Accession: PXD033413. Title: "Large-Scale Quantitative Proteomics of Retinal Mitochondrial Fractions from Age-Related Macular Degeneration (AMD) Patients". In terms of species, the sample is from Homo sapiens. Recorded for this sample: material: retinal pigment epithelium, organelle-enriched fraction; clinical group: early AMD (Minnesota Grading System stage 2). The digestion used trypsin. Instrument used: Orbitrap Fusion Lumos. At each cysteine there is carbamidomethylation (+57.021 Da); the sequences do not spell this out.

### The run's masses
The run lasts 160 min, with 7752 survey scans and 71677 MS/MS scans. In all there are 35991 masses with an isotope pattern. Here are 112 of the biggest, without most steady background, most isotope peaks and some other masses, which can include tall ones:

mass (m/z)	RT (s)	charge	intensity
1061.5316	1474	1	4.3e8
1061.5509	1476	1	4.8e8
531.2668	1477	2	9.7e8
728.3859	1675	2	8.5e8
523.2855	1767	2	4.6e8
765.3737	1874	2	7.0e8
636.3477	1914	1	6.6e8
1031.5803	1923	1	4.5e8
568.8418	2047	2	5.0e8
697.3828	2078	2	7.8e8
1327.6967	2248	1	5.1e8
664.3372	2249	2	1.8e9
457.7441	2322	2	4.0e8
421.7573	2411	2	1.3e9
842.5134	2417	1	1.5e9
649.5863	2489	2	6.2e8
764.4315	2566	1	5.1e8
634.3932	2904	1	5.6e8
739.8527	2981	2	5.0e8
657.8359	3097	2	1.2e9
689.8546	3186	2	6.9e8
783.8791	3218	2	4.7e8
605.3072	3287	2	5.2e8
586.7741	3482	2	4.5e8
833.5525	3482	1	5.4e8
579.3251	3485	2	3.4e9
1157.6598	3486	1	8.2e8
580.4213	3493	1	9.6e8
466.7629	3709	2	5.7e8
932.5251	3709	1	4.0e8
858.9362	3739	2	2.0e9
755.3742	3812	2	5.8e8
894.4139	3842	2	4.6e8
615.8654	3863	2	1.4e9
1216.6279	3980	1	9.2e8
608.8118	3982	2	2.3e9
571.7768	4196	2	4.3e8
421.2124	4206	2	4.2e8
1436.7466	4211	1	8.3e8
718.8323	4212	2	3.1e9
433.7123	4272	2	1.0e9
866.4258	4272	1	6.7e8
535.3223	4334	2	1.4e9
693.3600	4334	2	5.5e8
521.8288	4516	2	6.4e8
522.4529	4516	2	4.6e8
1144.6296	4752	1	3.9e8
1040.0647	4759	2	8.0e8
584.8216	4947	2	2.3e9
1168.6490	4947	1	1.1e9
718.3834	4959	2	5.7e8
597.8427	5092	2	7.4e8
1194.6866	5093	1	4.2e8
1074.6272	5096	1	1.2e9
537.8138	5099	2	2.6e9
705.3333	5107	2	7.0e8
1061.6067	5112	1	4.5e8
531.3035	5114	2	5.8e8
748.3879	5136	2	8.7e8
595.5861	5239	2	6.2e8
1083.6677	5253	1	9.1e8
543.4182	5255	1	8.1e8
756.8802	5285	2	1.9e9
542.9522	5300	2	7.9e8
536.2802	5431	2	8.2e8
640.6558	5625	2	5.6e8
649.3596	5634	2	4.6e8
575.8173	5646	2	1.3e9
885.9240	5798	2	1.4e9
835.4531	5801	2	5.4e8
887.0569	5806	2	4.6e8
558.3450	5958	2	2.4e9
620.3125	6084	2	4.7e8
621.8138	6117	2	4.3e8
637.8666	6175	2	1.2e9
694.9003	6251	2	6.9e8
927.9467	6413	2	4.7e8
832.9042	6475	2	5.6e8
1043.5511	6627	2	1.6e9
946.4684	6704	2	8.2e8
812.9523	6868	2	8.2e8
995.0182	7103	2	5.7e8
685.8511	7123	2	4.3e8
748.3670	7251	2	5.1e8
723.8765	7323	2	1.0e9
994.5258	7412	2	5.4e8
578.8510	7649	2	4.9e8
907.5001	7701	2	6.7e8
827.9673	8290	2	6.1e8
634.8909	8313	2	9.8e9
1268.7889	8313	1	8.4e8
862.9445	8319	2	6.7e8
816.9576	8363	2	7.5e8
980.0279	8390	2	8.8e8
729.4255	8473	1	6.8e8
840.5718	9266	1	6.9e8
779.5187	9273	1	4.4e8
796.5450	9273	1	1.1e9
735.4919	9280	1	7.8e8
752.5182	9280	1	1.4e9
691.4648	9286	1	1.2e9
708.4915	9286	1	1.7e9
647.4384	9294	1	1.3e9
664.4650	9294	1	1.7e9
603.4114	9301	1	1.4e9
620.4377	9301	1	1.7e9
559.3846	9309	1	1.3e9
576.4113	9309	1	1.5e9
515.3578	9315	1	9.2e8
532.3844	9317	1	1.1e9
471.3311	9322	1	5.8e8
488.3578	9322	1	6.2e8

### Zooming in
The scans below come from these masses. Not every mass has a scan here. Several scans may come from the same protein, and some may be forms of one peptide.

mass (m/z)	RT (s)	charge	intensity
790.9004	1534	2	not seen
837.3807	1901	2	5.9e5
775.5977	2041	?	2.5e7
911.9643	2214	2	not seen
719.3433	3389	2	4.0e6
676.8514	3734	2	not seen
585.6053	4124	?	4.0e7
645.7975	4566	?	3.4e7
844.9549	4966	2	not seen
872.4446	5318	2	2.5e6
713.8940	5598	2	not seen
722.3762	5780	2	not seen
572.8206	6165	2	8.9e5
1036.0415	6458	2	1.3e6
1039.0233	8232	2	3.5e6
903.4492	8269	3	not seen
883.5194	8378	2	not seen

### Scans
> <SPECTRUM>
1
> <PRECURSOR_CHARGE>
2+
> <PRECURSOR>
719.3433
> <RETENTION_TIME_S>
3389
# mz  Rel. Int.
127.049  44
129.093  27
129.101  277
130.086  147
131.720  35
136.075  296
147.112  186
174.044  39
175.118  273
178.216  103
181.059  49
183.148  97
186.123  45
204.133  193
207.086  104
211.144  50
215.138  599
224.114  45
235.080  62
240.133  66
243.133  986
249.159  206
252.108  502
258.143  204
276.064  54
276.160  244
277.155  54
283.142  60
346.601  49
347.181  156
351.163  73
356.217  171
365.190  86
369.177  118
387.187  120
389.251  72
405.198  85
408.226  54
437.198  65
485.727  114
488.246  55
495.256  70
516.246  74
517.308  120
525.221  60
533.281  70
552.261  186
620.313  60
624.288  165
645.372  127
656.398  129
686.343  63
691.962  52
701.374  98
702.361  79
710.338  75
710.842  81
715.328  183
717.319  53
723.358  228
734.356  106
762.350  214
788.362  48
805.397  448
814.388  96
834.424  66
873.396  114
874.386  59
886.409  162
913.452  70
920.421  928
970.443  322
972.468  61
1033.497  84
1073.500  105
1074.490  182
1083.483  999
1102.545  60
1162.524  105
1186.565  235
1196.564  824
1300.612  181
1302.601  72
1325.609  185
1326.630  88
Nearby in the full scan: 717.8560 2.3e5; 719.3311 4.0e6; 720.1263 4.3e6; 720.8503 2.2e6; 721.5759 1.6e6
Rank 1: HNLCVVYFEEK
How sure: 99%
Source protein: Protein O-mannosyl-transferase TMTC3 (TMTC3, Q6ZXV5)
Peak annotations:
- y1, 147.112
- y2, 276.160
- y3, 405.198
- y4, 552.261
- y5, 715.328
- y6, 814.388
- y7, 913.452
- y8, 1073.500
- y9, 1186.565
- y10, 1300.612
- b2, 252.108
- b3, 365.190
- b4, 525.221
- b5, 624.288
- b6, 723.358
- b7, 886.409
- b8, 1033.497
- b9, 1162.524
- y1-H2O, 129.101
- y1-NH3, 130.086
- y2-H2O, 258.143
- y3-H2O, 387.187
- b2-NH3, 235.080
- b3-H2O, 347.181
- a2, 224.114
- precursor-H2O++, 710.338
- precursor-NH3++, 710.842
- Imm-Y, 136.075

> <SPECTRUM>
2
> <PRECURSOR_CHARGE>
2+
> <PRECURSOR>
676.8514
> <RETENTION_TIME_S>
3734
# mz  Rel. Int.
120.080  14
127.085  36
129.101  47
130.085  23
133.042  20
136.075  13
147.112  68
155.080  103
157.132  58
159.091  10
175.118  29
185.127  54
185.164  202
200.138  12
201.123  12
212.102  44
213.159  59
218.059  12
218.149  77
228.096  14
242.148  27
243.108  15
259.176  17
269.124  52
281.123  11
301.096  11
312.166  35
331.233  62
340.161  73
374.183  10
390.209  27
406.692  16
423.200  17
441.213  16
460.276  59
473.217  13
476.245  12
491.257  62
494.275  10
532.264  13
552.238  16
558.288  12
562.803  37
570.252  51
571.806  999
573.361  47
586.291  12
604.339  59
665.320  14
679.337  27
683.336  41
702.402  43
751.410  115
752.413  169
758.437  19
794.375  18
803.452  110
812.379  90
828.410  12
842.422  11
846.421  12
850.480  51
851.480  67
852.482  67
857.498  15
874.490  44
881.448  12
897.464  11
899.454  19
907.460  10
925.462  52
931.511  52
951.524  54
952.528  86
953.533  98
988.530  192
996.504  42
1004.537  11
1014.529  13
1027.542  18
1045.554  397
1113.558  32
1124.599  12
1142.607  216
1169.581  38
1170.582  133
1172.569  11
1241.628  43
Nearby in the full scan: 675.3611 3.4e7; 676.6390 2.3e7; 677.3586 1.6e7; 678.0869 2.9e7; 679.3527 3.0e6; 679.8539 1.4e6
Rank 1: LAGCTVFITGASR
How sure: 90%
Source protein: Hydroxysteroid dehydrogenase-like protein 2 (HSDL2, Q6YN16)
Peak annotations:
- y1, 175.118
- y4, 390.209
- y5, 491.257
- y6, 604.339
- y7, 751.410
- y8, 850.480
- y9, 951.524
- b2, 185.127
- b3, 242.148
- a2, 157.132
- Imm-F, 120.080
- Imm-C(cam), 133.042

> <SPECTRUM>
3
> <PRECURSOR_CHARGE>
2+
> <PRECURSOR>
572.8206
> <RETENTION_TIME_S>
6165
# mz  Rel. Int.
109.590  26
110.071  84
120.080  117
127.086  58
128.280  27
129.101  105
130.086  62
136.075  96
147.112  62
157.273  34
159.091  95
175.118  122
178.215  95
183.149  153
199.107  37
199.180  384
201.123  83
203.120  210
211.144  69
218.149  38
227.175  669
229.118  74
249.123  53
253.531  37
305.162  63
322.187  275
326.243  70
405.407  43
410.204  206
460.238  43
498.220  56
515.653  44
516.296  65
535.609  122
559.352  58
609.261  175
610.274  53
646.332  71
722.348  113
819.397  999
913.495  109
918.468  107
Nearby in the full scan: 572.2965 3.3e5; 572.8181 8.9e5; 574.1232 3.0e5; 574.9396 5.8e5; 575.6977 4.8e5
Rank 1: LLVPLGDDFR
How sure: 99%
Source protein: Alpha-mannosidase 2x (MAN2A2, P49641)
Peak annotations:
- y1, 175.118
- y2, 322.187
- y5, 609.261
- y6, 722.348
- y7, 819.397
- y7++, 410.204
- y8, 918.468
- b2, 227.175
- b3, 326.243
- y2-NH3, 305.162
- a2, 199.180
- internal PL-CO, 183.149
- internal PL, 211.144
- internal PLGDD, 498.220
- Imm-F, 120.080

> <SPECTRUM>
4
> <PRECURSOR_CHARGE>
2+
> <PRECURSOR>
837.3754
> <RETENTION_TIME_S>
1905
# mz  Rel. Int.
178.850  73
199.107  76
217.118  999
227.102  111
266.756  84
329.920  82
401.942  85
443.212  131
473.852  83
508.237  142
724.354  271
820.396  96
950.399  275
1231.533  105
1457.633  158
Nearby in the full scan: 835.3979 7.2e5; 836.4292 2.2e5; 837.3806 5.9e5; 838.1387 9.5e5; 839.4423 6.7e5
Rank 1: KFQEQECPPSPEPT
How sure: 60%
Source protein: Ras-related protein R-Ras2 (RRAS2, P62070), if the peptide is right
Peak annotations:
- y2, 217.118
- y4, 443.212
- y7, 724.354
- b7, 950.399
- b10, 1231.533
- b12, 1457.633
- y2-H2O, 199.107
- internal PE, 227.102
- internal PPSPE, 508.237

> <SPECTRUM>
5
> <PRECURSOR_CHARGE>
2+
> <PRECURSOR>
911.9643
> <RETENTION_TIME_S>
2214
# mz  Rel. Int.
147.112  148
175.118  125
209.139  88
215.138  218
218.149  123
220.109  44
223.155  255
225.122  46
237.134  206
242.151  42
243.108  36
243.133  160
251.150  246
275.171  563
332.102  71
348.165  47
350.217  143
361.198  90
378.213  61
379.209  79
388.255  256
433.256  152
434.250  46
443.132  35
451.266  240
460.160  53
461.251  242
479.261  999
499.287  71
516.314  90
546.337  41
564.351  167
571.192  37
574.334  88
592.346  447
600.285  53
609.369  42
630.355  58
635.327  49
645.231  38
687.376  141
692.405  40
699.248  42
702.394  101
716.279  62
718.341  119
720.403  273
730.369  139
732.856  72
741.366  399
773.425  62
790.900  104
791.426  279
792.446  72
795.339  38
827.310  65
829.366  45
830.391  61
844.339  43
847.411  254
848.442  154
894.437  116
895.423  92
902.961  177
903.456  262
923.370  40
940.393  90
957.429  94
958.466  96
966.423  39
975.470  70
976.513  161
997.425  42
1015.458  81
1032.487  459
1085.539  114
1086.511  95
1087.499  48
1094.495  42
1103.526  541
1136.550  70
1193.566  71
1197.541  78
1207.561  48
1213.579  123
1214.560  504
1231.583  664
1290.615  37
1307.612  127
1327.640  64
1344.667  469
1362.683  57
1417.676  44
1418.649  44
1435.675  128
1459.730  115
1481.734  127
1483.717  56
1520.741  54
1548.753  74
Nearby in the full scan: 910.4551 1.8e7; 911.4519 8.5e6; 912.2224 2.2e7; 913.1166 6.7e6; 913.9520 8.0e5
Rank 1: EIVHIQAGQCGNQIGAK
How sure: 50%
Close rivals: EIVHLQAGQCGNQIGAK [50%]
Source protein: Tubulin beta-4B chain (TUBB4B, P68371) (or a close relative)
Peak annotations for the leading candidate:
- y1, 147.112
- y2, 218.149
- y3, 275.171
- y4, 388.255
- y5, 516.314
- y6, 630.355
- y7, 687.376
- y8, 847.411
- y9, 975.470
- y10, 1032.487
- y11, 1103.526
- y12, 1231.583
- y13, 1344.667
- y14, 1481.734
- y14++, 741.366
- y15++, 790.900
- b2, 243.133
- b4, 479.261
- b5, 592.346
- b6, 720.403
- b9, 976.513
- b10, 1136.550
- b11, 1193.566
- b12, 1307.612
- b13, 1435.675
- b13++, 718.341
- b14, 1548.753
- y5-NH3, 499.287
- y10-NH3, 1015.458
- y12-NH3, 1214.560
- y13-NH3, 1327.640
- y14-NH3++, 732.856
- b2-H2O, 225.122
- b4-H2O, 461.251
- b5-H2O, 574.334
- b6-H2O, 702.394
- b7-H2O, 773.425
- b13-NH3, 1418.649
- a2, 215.138
- a4, 451.266
- a5, 564.351
- a6, 692.405
- precursor-H2O++, 902.961
- precursor-NH3++, 903.456
- internal VH-CO, 209.139
- internal HI-CO, 223.155
- internal VH, 237.134
- internal IQ, 242.151
- internal NQ, 243.108
- internal HI, 251.150
- internal CGN, 332.102
- internal IVH, 350.217
- internal HIQ, 379.209
- internal QCGN, 460.160

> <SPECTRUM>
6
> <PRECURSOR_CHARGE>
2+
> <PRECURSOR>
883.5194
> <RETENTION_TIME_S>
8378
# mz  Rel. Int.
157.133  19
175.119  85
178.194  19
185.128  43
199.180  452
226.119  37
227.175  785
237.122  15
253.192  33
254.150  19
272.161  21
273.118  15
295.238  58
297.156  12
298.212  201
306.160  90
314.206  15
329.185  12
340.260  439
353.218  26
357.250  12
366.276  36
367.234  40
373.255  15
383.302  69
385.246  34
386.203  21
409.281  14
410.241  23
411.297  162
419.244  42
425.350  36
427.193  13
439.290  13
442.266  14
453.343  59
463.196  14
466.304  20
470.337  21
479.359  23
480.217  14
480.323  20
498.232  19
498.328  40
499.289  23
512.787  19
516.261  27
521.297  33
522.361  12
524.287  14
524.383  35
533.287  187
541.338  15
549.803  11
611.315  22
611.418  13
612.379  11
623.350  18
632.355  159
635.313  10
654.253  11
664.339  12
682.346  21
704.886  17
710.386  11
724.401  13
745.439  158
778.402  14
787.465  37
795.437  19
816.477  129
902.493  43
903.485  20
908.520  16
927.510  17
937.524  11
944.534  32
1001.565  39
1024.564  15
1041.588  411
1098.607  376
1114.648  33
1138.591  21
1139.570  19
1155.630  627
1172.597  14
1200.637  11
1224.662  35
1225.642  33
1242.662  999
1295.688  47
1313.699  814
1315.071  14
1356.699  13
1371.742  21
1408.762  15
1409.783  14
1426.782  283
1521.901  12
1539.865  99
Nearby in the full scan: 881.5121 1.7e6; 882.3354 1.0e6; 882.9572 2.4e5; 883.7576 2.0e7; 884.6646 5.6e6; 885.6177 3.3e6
Rank 1: LIILASGGPQALVNIMR
How sure: 99%
Source protein: Catenin beta-1 (CTNNB1, P35222)
Peak annotations:
- y1, 175.119
- y2, 306.160
- y3, 419.244
- y4, 533.287
- y5, 632.355
- y6, 745.439
- y7, 816.477
- y8, 944.534
- y9, 1041.588
- y9++, 521.297
- y10, 1098.607
- y10++, 549.803
- y11, 1155.630
- y12, 1242.662
- y13, 1313.699
- y14, 1426.782
- y15, 1539.865
- b2, 227.175
- b3, 340.260
- b4, 453.343
- b5, 524.383
- b6, 611.418
- y4-NH3, 516.261
- y8-NH3, 927.510
- y9-NH3, 1024.564
- y9-NH3++, 512.787
- y12-H2O, 1224.662
- y12-NH3, 1225.642
- y13-H2O, 1295.688
- y14-H2O, 1408.762
- y14-H2O++, 704.886
- a2, 199.180
- a4, 425.350
- internal LA-CO, 157.133
- internal LA, 185.128
- internal PQ, 226.119
- internal LAS-H2O, 254.150
- internal LAS, 272.161
- internal ASGG, 273.118
- internal PQA, 297.156
- internal ILA, 298.212
- internal ILAS, 385.246
- internal PQAL, 410.241
- internal IILA, 411.297
- internal PQALVN, 623.350

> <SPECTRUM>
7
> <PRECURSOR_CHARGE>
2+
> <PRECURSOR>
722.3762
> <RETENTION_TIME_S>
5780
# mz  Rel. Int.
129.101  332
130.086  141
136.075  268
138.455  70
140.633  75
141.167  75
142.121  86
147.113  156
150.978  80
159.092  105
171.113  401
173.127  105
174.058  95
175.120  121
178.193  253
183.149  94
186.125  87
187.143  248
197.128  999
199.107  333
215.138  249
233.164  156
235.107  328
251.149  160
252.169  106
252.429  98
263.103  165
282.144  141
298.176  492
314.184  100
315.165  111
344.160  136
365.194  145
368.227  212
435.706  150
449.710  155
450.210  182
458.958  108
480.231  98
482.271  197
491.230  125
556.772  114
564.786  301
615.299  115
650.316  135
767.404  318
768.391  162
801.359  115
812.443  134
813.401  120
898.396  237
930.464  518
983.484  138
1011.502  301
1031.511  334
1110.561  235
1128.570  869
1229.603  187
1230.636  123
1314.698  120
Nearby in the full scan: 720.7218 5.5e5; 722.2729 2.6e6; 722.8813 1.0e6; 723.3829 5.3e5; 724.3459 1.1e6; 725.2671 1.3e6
Rank 1: LTTPTYGDLNHLV
How sure: 99%
Source protein: Tubulin beta-4B chain (TUBB4B, P68371) (or a close relative)
Peak annotations:
- y3, 368.227
- y4, 482.271
- y7, 767.404
- y8, 930.464
- y9, 1031.511
- y10, 1128.570
- y10++, 564.786
- y11, 1229.603
- b2, 215.138
- y10-H2O, 1110.561
- b2-H2O, 197.128
- b3-H2O, 298.176
- a2, 187.143
- internal TP-CO, 171.113
- internal TP, 199.107
- internal HL, 251.149
- internal LNH, 365.194
- Imm-Y, 136.075

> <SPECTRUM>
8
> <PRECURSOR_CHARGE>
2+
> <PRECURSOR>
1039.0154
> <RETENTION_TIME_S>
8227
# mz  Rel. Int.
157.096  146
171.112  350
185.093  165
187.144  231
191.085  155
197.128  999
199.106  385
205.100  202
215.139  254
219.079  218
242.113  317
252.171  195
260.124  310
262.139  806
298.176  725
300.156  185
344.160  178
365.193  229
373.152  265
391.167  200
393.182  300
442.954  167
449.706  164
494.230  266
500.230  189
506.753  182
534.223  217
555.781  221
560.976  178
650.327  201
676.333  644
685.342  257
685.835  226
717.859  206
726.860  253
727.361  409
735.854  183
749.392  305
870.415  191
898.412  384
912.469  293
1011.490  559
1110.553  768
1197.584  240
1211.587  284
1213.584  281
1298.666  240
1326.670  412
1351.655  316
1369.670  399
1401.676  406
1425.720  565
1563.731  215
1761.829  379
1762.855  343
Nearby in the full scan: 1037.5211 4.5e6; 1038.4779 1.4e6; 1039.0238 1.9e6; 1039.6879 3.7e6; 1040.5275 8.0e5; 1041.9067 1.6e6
Relative to scan 7, this peptide measures about 633.28 Da heavier. The peaks in common include that scan's b2. Moved by the same mass: that scan's y8 to 1563.731 (y15 here), y10 to 1761.829 (y17 here).
Rank 1: LTTPTYGDLNHLVSATMSGV
How sure: 90%
Source protein: Tubulin beta-4B chain (TUBB4B, P68371) (or a close relative)
Peak annotations:
- y3, 262.139
- y4, 393.182
- y5, 494.230
- y15, 1563.731
- y17, 1761.829
- b2, 215.139
- b11, 1213.584
- b12, 1326.670
- b13, 1425.720
- y2-H2O, 157.096
- y12-NH3, 1211.587
- b2-H2O, 197.128
- b3-H2O, 298.176
- a2, 187.144
- a12, 1298.666
- internal SAT-H2O, 242.113
- internal SAT, 260.124
- internal TTP, 300.156
- internal LNH, 365.193
- internal SATM, 391.167
- internal PTYGD, 534.223

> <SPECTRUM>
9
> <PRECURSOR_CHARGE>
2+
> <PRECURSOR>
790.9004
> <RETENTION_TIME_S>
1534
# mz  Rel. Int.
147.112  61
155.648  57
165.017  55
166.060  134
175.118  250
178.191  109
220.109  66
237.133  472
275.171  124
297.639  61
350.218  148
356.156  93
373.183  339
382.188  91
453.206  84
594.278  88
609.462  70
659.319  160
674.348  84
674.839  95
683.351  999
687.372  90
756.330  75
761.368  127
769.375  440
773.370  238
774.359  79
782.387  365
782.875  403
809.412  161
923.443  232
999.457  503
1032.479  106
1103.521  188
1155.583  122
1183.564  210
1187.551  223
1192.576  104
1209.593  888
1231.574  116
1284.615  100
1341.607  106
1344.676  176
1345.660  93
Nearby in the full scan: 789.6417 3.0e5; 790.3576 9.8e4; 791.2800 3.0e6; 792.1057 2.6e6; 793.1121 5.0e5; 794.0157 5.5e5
Rank 1: VHIQAGQCGNQIGAK
How sure: 50%
Close rivals: VHLQAGQCGNQIGAK [50%]
Source protein: Tubulin beta-4B chain (TUBB4B, P68371) (or a close relative)
Peak annotations for the leading candidate:
- y1, 147.112
- y3, 275.171
- y7, 687.372
- y10, 1032.479
- y11, 1103.521
- y12, 1231.574
- y13, 1344.676
- b2, 237.133
- b3, 350.218
- b13-H2O, 1345.660
- precursor-NH3++, 782.387

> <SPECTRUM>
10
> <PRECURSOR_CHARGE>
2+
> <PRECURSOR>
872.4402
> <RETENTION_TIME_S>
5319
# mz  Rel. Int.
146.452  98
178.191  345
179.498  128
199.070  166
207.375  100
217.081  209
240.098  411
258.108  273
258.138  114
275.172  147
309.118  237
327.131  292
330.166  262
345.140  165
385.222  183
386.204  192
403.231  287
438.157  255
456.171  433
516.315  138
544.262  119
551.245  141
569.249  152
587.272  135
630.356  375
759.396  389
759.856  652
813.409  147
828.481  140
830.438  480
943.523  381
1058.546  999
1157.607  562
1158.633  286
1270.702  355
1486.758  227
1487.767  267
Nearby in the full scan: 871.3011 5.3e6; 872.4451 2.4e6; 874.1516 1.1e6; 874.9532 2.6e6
Rank 1: EQSELVDLAENIQQK
How sure: 99%
Source protein: Conserved oligomeric Golgi complex subunit 3 (COG3, Q96JB2)
Peak annotations:
- y2, 275.172
- y3, 403.231
- y4, 516.315
- y5, 630.356
- y6, 759.396
- y7, 830.438
- y8, 943.523
- y9, 1058.546
- y10, 1157.607
- y11, 1270.702
- y13, 1486.758
- b2, 258.108
- b3, 345.140
- b5, 587.272
- y3-H2O, 385.222
- y3-NH3, 386.204
- y7-NH3, 813.409
- b2-H2O, 240.098
- b3-H2O, 327.131
- b4-H2O, 456.171
- b5-H2O, 569.249
- internal SE-H2O, 199.070
- internal SE, 217.081
- internal SEL, 330.166
- y13 M+1, 1487.767

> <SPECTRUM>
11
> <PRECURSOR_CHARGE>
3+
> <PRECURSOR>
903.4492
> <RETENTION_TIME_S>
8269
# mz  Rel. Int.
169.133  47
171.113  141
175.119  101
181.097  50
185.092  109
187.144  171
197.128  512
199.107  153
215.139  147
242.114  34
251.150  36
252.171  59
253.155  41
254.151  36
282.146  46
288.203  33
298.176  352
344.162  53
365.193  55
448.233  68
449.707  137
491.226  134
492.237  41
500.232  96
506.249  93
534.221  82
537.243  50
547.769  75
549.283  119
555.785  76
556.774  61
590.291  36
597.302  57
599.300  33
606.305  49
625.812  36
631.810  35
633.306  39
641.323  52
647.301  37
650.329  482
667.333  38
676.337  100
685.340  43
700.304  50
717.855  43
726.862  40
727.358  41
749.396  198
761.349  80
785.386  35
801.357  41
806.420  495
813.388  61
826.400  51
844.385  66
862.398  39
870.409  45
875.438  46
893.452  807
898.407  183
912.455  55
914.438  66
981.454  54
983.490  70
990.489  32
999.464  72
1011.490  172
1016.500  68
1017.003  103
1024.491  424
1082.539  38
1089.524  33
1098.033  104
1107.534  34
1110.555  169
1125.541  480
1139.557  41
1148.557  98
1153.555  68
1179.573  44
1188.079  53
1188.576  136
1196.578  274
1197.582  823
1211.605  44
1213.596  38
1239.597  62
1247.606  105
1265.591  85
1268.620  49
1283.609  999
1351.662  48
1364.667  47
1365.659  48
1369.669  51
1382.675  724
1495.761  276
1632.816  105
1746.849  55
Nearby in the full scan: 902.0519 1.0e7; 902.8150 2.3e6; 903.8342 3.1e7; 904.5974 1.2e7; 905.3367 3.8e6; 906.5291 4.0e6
Relative to scan 8, this peptide measures about 631.31 Da heavier. Recurring here: that scan's b2. Shifted by that mass: that scan's y3 to 893.452 (y8 here), y4 to 1024.491 (y9 here), y5 to 1125.541 (y10 here).
Rank 1: LTTPTYGDLNHLVSATMSGVTTCLR
How sure: 99%
Source protein: Tubulin beta-4B chain (TUBB4B, P68371) (or a close relative)
Peak annotations:
- y1, 175.119
- y2, 288.203
- y3, 448.233
- y4, 549.283
- y5, 650.329
- y6, 749.396
- y7, 806.420
- y8, 893.452
- y9, 1024.491
- y10, 1125.541
- y11, 1196.578
- y12, 1283.609
- y13, 1382.675
- y14, 1495.761
- y15, 1632.816
- y16, 1746.849
- y19++, 1016.500
- y20++, 1098.033
- y21++, 1148.557
- y23++, 1247.606
- b2, 215.139
- y5-NH3, 633.306
- y8-H2O, 875.438
- y10-H2O, 1107.534
- y12-H2O, 1265.591
- y13-H2O, 1364.667
- y13-NH3, 1365.659
- y20-NH3++, 1089.524
- y21-H2O++, 1139.557
- y22-H2O++, 1188.079
- y22-NH3++, 1188.576
- b2-H2O, 197.128
- b3-H2O, 298.176
- a2, 187.144
- internal TP-CO, 171.113
- internal TP-H2O, 181.097
- internal TP, 199.107
- internal HL, 251.150
- internal LNH, 365.193
- internal PTYGD, 534.221
- internal PTYGDL, 647.301
- y19++ M+1, 1017.003

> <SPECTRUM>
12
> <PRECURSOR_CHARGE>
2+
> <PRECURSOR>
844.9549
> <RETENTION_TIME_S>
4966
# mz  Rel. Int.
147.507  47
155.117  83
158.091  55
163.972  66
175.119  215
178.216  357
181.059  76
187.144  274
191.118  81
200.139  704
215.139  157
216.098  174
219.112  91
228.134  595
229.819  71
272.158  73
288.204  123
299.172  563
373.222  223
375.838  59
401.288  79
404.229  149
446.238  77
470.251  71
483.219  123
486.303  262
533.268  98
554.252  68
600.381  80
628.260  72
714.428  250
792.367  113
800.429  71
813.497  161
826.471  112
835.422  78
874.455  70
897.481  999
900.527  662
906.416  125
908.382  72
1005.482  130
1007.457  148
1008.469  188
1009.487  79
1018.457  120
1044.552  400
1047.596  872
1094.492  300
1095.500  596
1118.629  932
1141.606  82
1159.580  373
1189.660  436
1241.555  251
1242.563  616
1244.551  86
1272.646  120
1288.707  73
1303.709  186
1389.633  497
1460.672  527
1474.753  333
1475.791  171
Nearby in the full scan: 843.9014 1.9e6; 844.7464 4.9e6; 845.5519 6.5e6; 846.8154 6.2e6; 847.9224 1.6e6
Rank 1: TLGNNAAFSVNQAIIR
How sure: 99%
Source protein: Armadillo repeat-containing protein 10 (ARMC10, Q8N2F6)
Peak annotations:
- y1, 175.119
- y2, 288.204
- y3, 401.288
- y5, 600.381
- y6, 714.428
- y7, 813.497
- y8, 900.527
- y9, 1047.596
- y10, 1118.629
- y11, 1189.660
- y12, 1303.709
- y14, 1474.753
- b2, 215.139
- b3, 272.158
- y1-NH3, 158.091
- b5-NH3, 483.219
- b6-NH3, 554.252
- a2, 187.144

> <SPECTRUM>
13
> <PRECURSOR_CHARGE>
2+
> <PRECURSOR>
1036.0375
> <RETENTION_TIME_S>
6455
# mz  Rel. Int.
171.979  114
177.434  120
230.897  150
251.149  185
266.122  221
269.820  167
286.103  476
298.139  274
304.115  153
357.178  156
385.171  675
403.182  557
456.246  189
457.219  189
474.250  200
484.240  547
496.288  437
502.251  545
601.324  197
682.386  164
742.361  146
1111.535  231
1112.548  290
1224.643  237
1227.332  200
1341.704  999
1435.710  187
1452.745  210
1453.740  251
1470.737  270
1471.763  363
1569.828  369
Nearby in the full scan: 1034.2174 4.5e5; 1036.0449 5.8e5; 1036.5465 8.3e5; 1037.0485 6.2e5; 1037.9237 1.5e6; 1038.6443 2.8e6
Rank 1: VSDTVVEPYNATLSVHQLV
How sure: 90%
Source protein: Tubulin beta-4B chain (TUBB4B, P68371) (or a close relative)
Peak annotations:
- y4, 496.288
- y6, 682.386
- y12, 1341.704
- y14, 1569.828
- b4, 403.182
- b5, 502.251
- b6, 601.324
- y13-H2O, 1452.745
- y13-NH3, 1453.740
- b4-H2O, 385.171
- b5-H2O, 484.240
- internal HQ, 266.122
- internal SDT-H2O, 286.103
- internal SDT, 304.115

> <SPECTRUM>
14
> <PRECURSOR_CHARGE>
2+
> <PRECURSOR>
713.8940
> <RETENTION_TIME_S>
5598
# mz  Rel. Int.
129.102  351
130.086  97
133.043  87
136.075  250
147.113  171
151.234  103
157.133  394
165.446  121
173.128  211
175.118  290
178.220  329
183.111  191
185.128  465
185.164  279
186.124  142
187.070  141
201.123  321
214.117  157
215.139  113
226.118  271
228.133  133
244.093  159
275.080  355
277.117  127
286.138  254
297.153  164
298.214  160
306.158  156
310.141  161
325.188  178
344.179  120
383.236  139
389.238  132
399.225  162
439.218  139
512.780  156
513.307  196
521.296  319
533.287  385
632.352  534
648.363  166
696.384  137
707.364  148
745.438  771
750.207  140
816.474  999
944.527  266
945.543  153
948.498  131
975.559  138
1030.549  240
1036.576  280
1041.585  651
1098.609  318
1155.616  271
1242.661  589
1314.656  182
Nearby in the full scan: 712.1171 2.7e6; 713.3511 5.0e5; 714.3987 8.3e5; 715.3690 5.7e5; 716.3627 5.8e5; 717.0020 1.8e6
Against scan 6, this peptide measures about 339.25 Da lighter. Shared peaks include that scan's y6, y7, y8, y9, y9++, y10, y11 and y12. Shifted by that mass: that scan's b5 to 185.128 (b2 here).
Rank 1: LASGGPQALVNIMR
How sure: 99%
Source protein: Catenin beta-1 (CTNNB1, P35222)
Peak annotations:
- y1, 175.118
- y2, 306.158
- y4, 533.287
- y5, 632.352
- y6, 745.438
- y7, 816.474
- y8, 944.527
- y9, 1041.585
- y9++, 521.296
- y10, 1098.609
- y11, 1155.616
- y12, 1242.661
- b2, 185.128
- y9-NH3++, 512.780
- a2, 157.133
- internal VN-CO, 186.124
- internal VN, 214.117
- internal PQ, 226.118
- internal NI, 228.133
- internal PQA, 297.153

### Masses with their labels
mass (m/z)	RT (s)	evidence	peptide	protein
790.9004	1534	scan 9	VHIQAGQCGNQIGAK (I or L uncertain)	TUBB4B (or a close relative)
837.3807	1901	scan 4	KFQEQECPPSPEPT (uncertain)	RRAS2, if the peptide is right
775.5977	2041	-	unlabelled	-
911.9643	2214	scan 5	EIVHIQAGQCGNQIGAK (I or L uncertain)	TUBB4B (or a close relative)
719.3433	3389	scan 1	HNLCVVYFEEK	TMTC3
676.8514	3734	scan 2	LAGCTVFITGASR	HSDL2
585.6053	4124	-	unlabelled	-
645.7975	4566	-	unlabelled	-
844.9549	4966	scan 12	TLGNNAAFSVNQAIIR	ARMC10
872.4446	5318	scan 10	EQSELVDLAENIQQK	COG3
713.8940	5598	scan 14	LASGGPQALVNIMR	CTNNB1
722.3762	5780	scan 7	LTTPTYGDLNHLV	TUBB4B (or a close relative)
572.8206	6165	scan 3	LLVPLGDDFR	MAN2A2
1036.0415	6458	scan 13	VSDTVVEPYNATLSVHQLV	TUBB4B (or a close relative)
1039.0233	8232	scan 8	LTTPTYGDLNHLVSATMSGV	TUBB4B (or a close relative)
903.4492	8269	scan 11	LTTPTYGDLNHLVSATMSGVTTCLR	TUBB4B (or a close relative)
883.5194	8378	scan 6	LIILASGGPQALVNIMR	CTNNB1

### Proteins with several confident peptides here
- Scans 5, 7, 8, 9, 11 and 13: 6 peptides of Tubulin beta-4B chain (TUBB4B, P68371). These scans cover residues 3-19, 175-193 and 217-241 of its 445 residues. Each could also come from a close relative.
- Scans 6 and 14: 2 peptides of Catenin beta-1 (CTNNB1, P35222). These scans cover residues 313-329 of its 781 residues.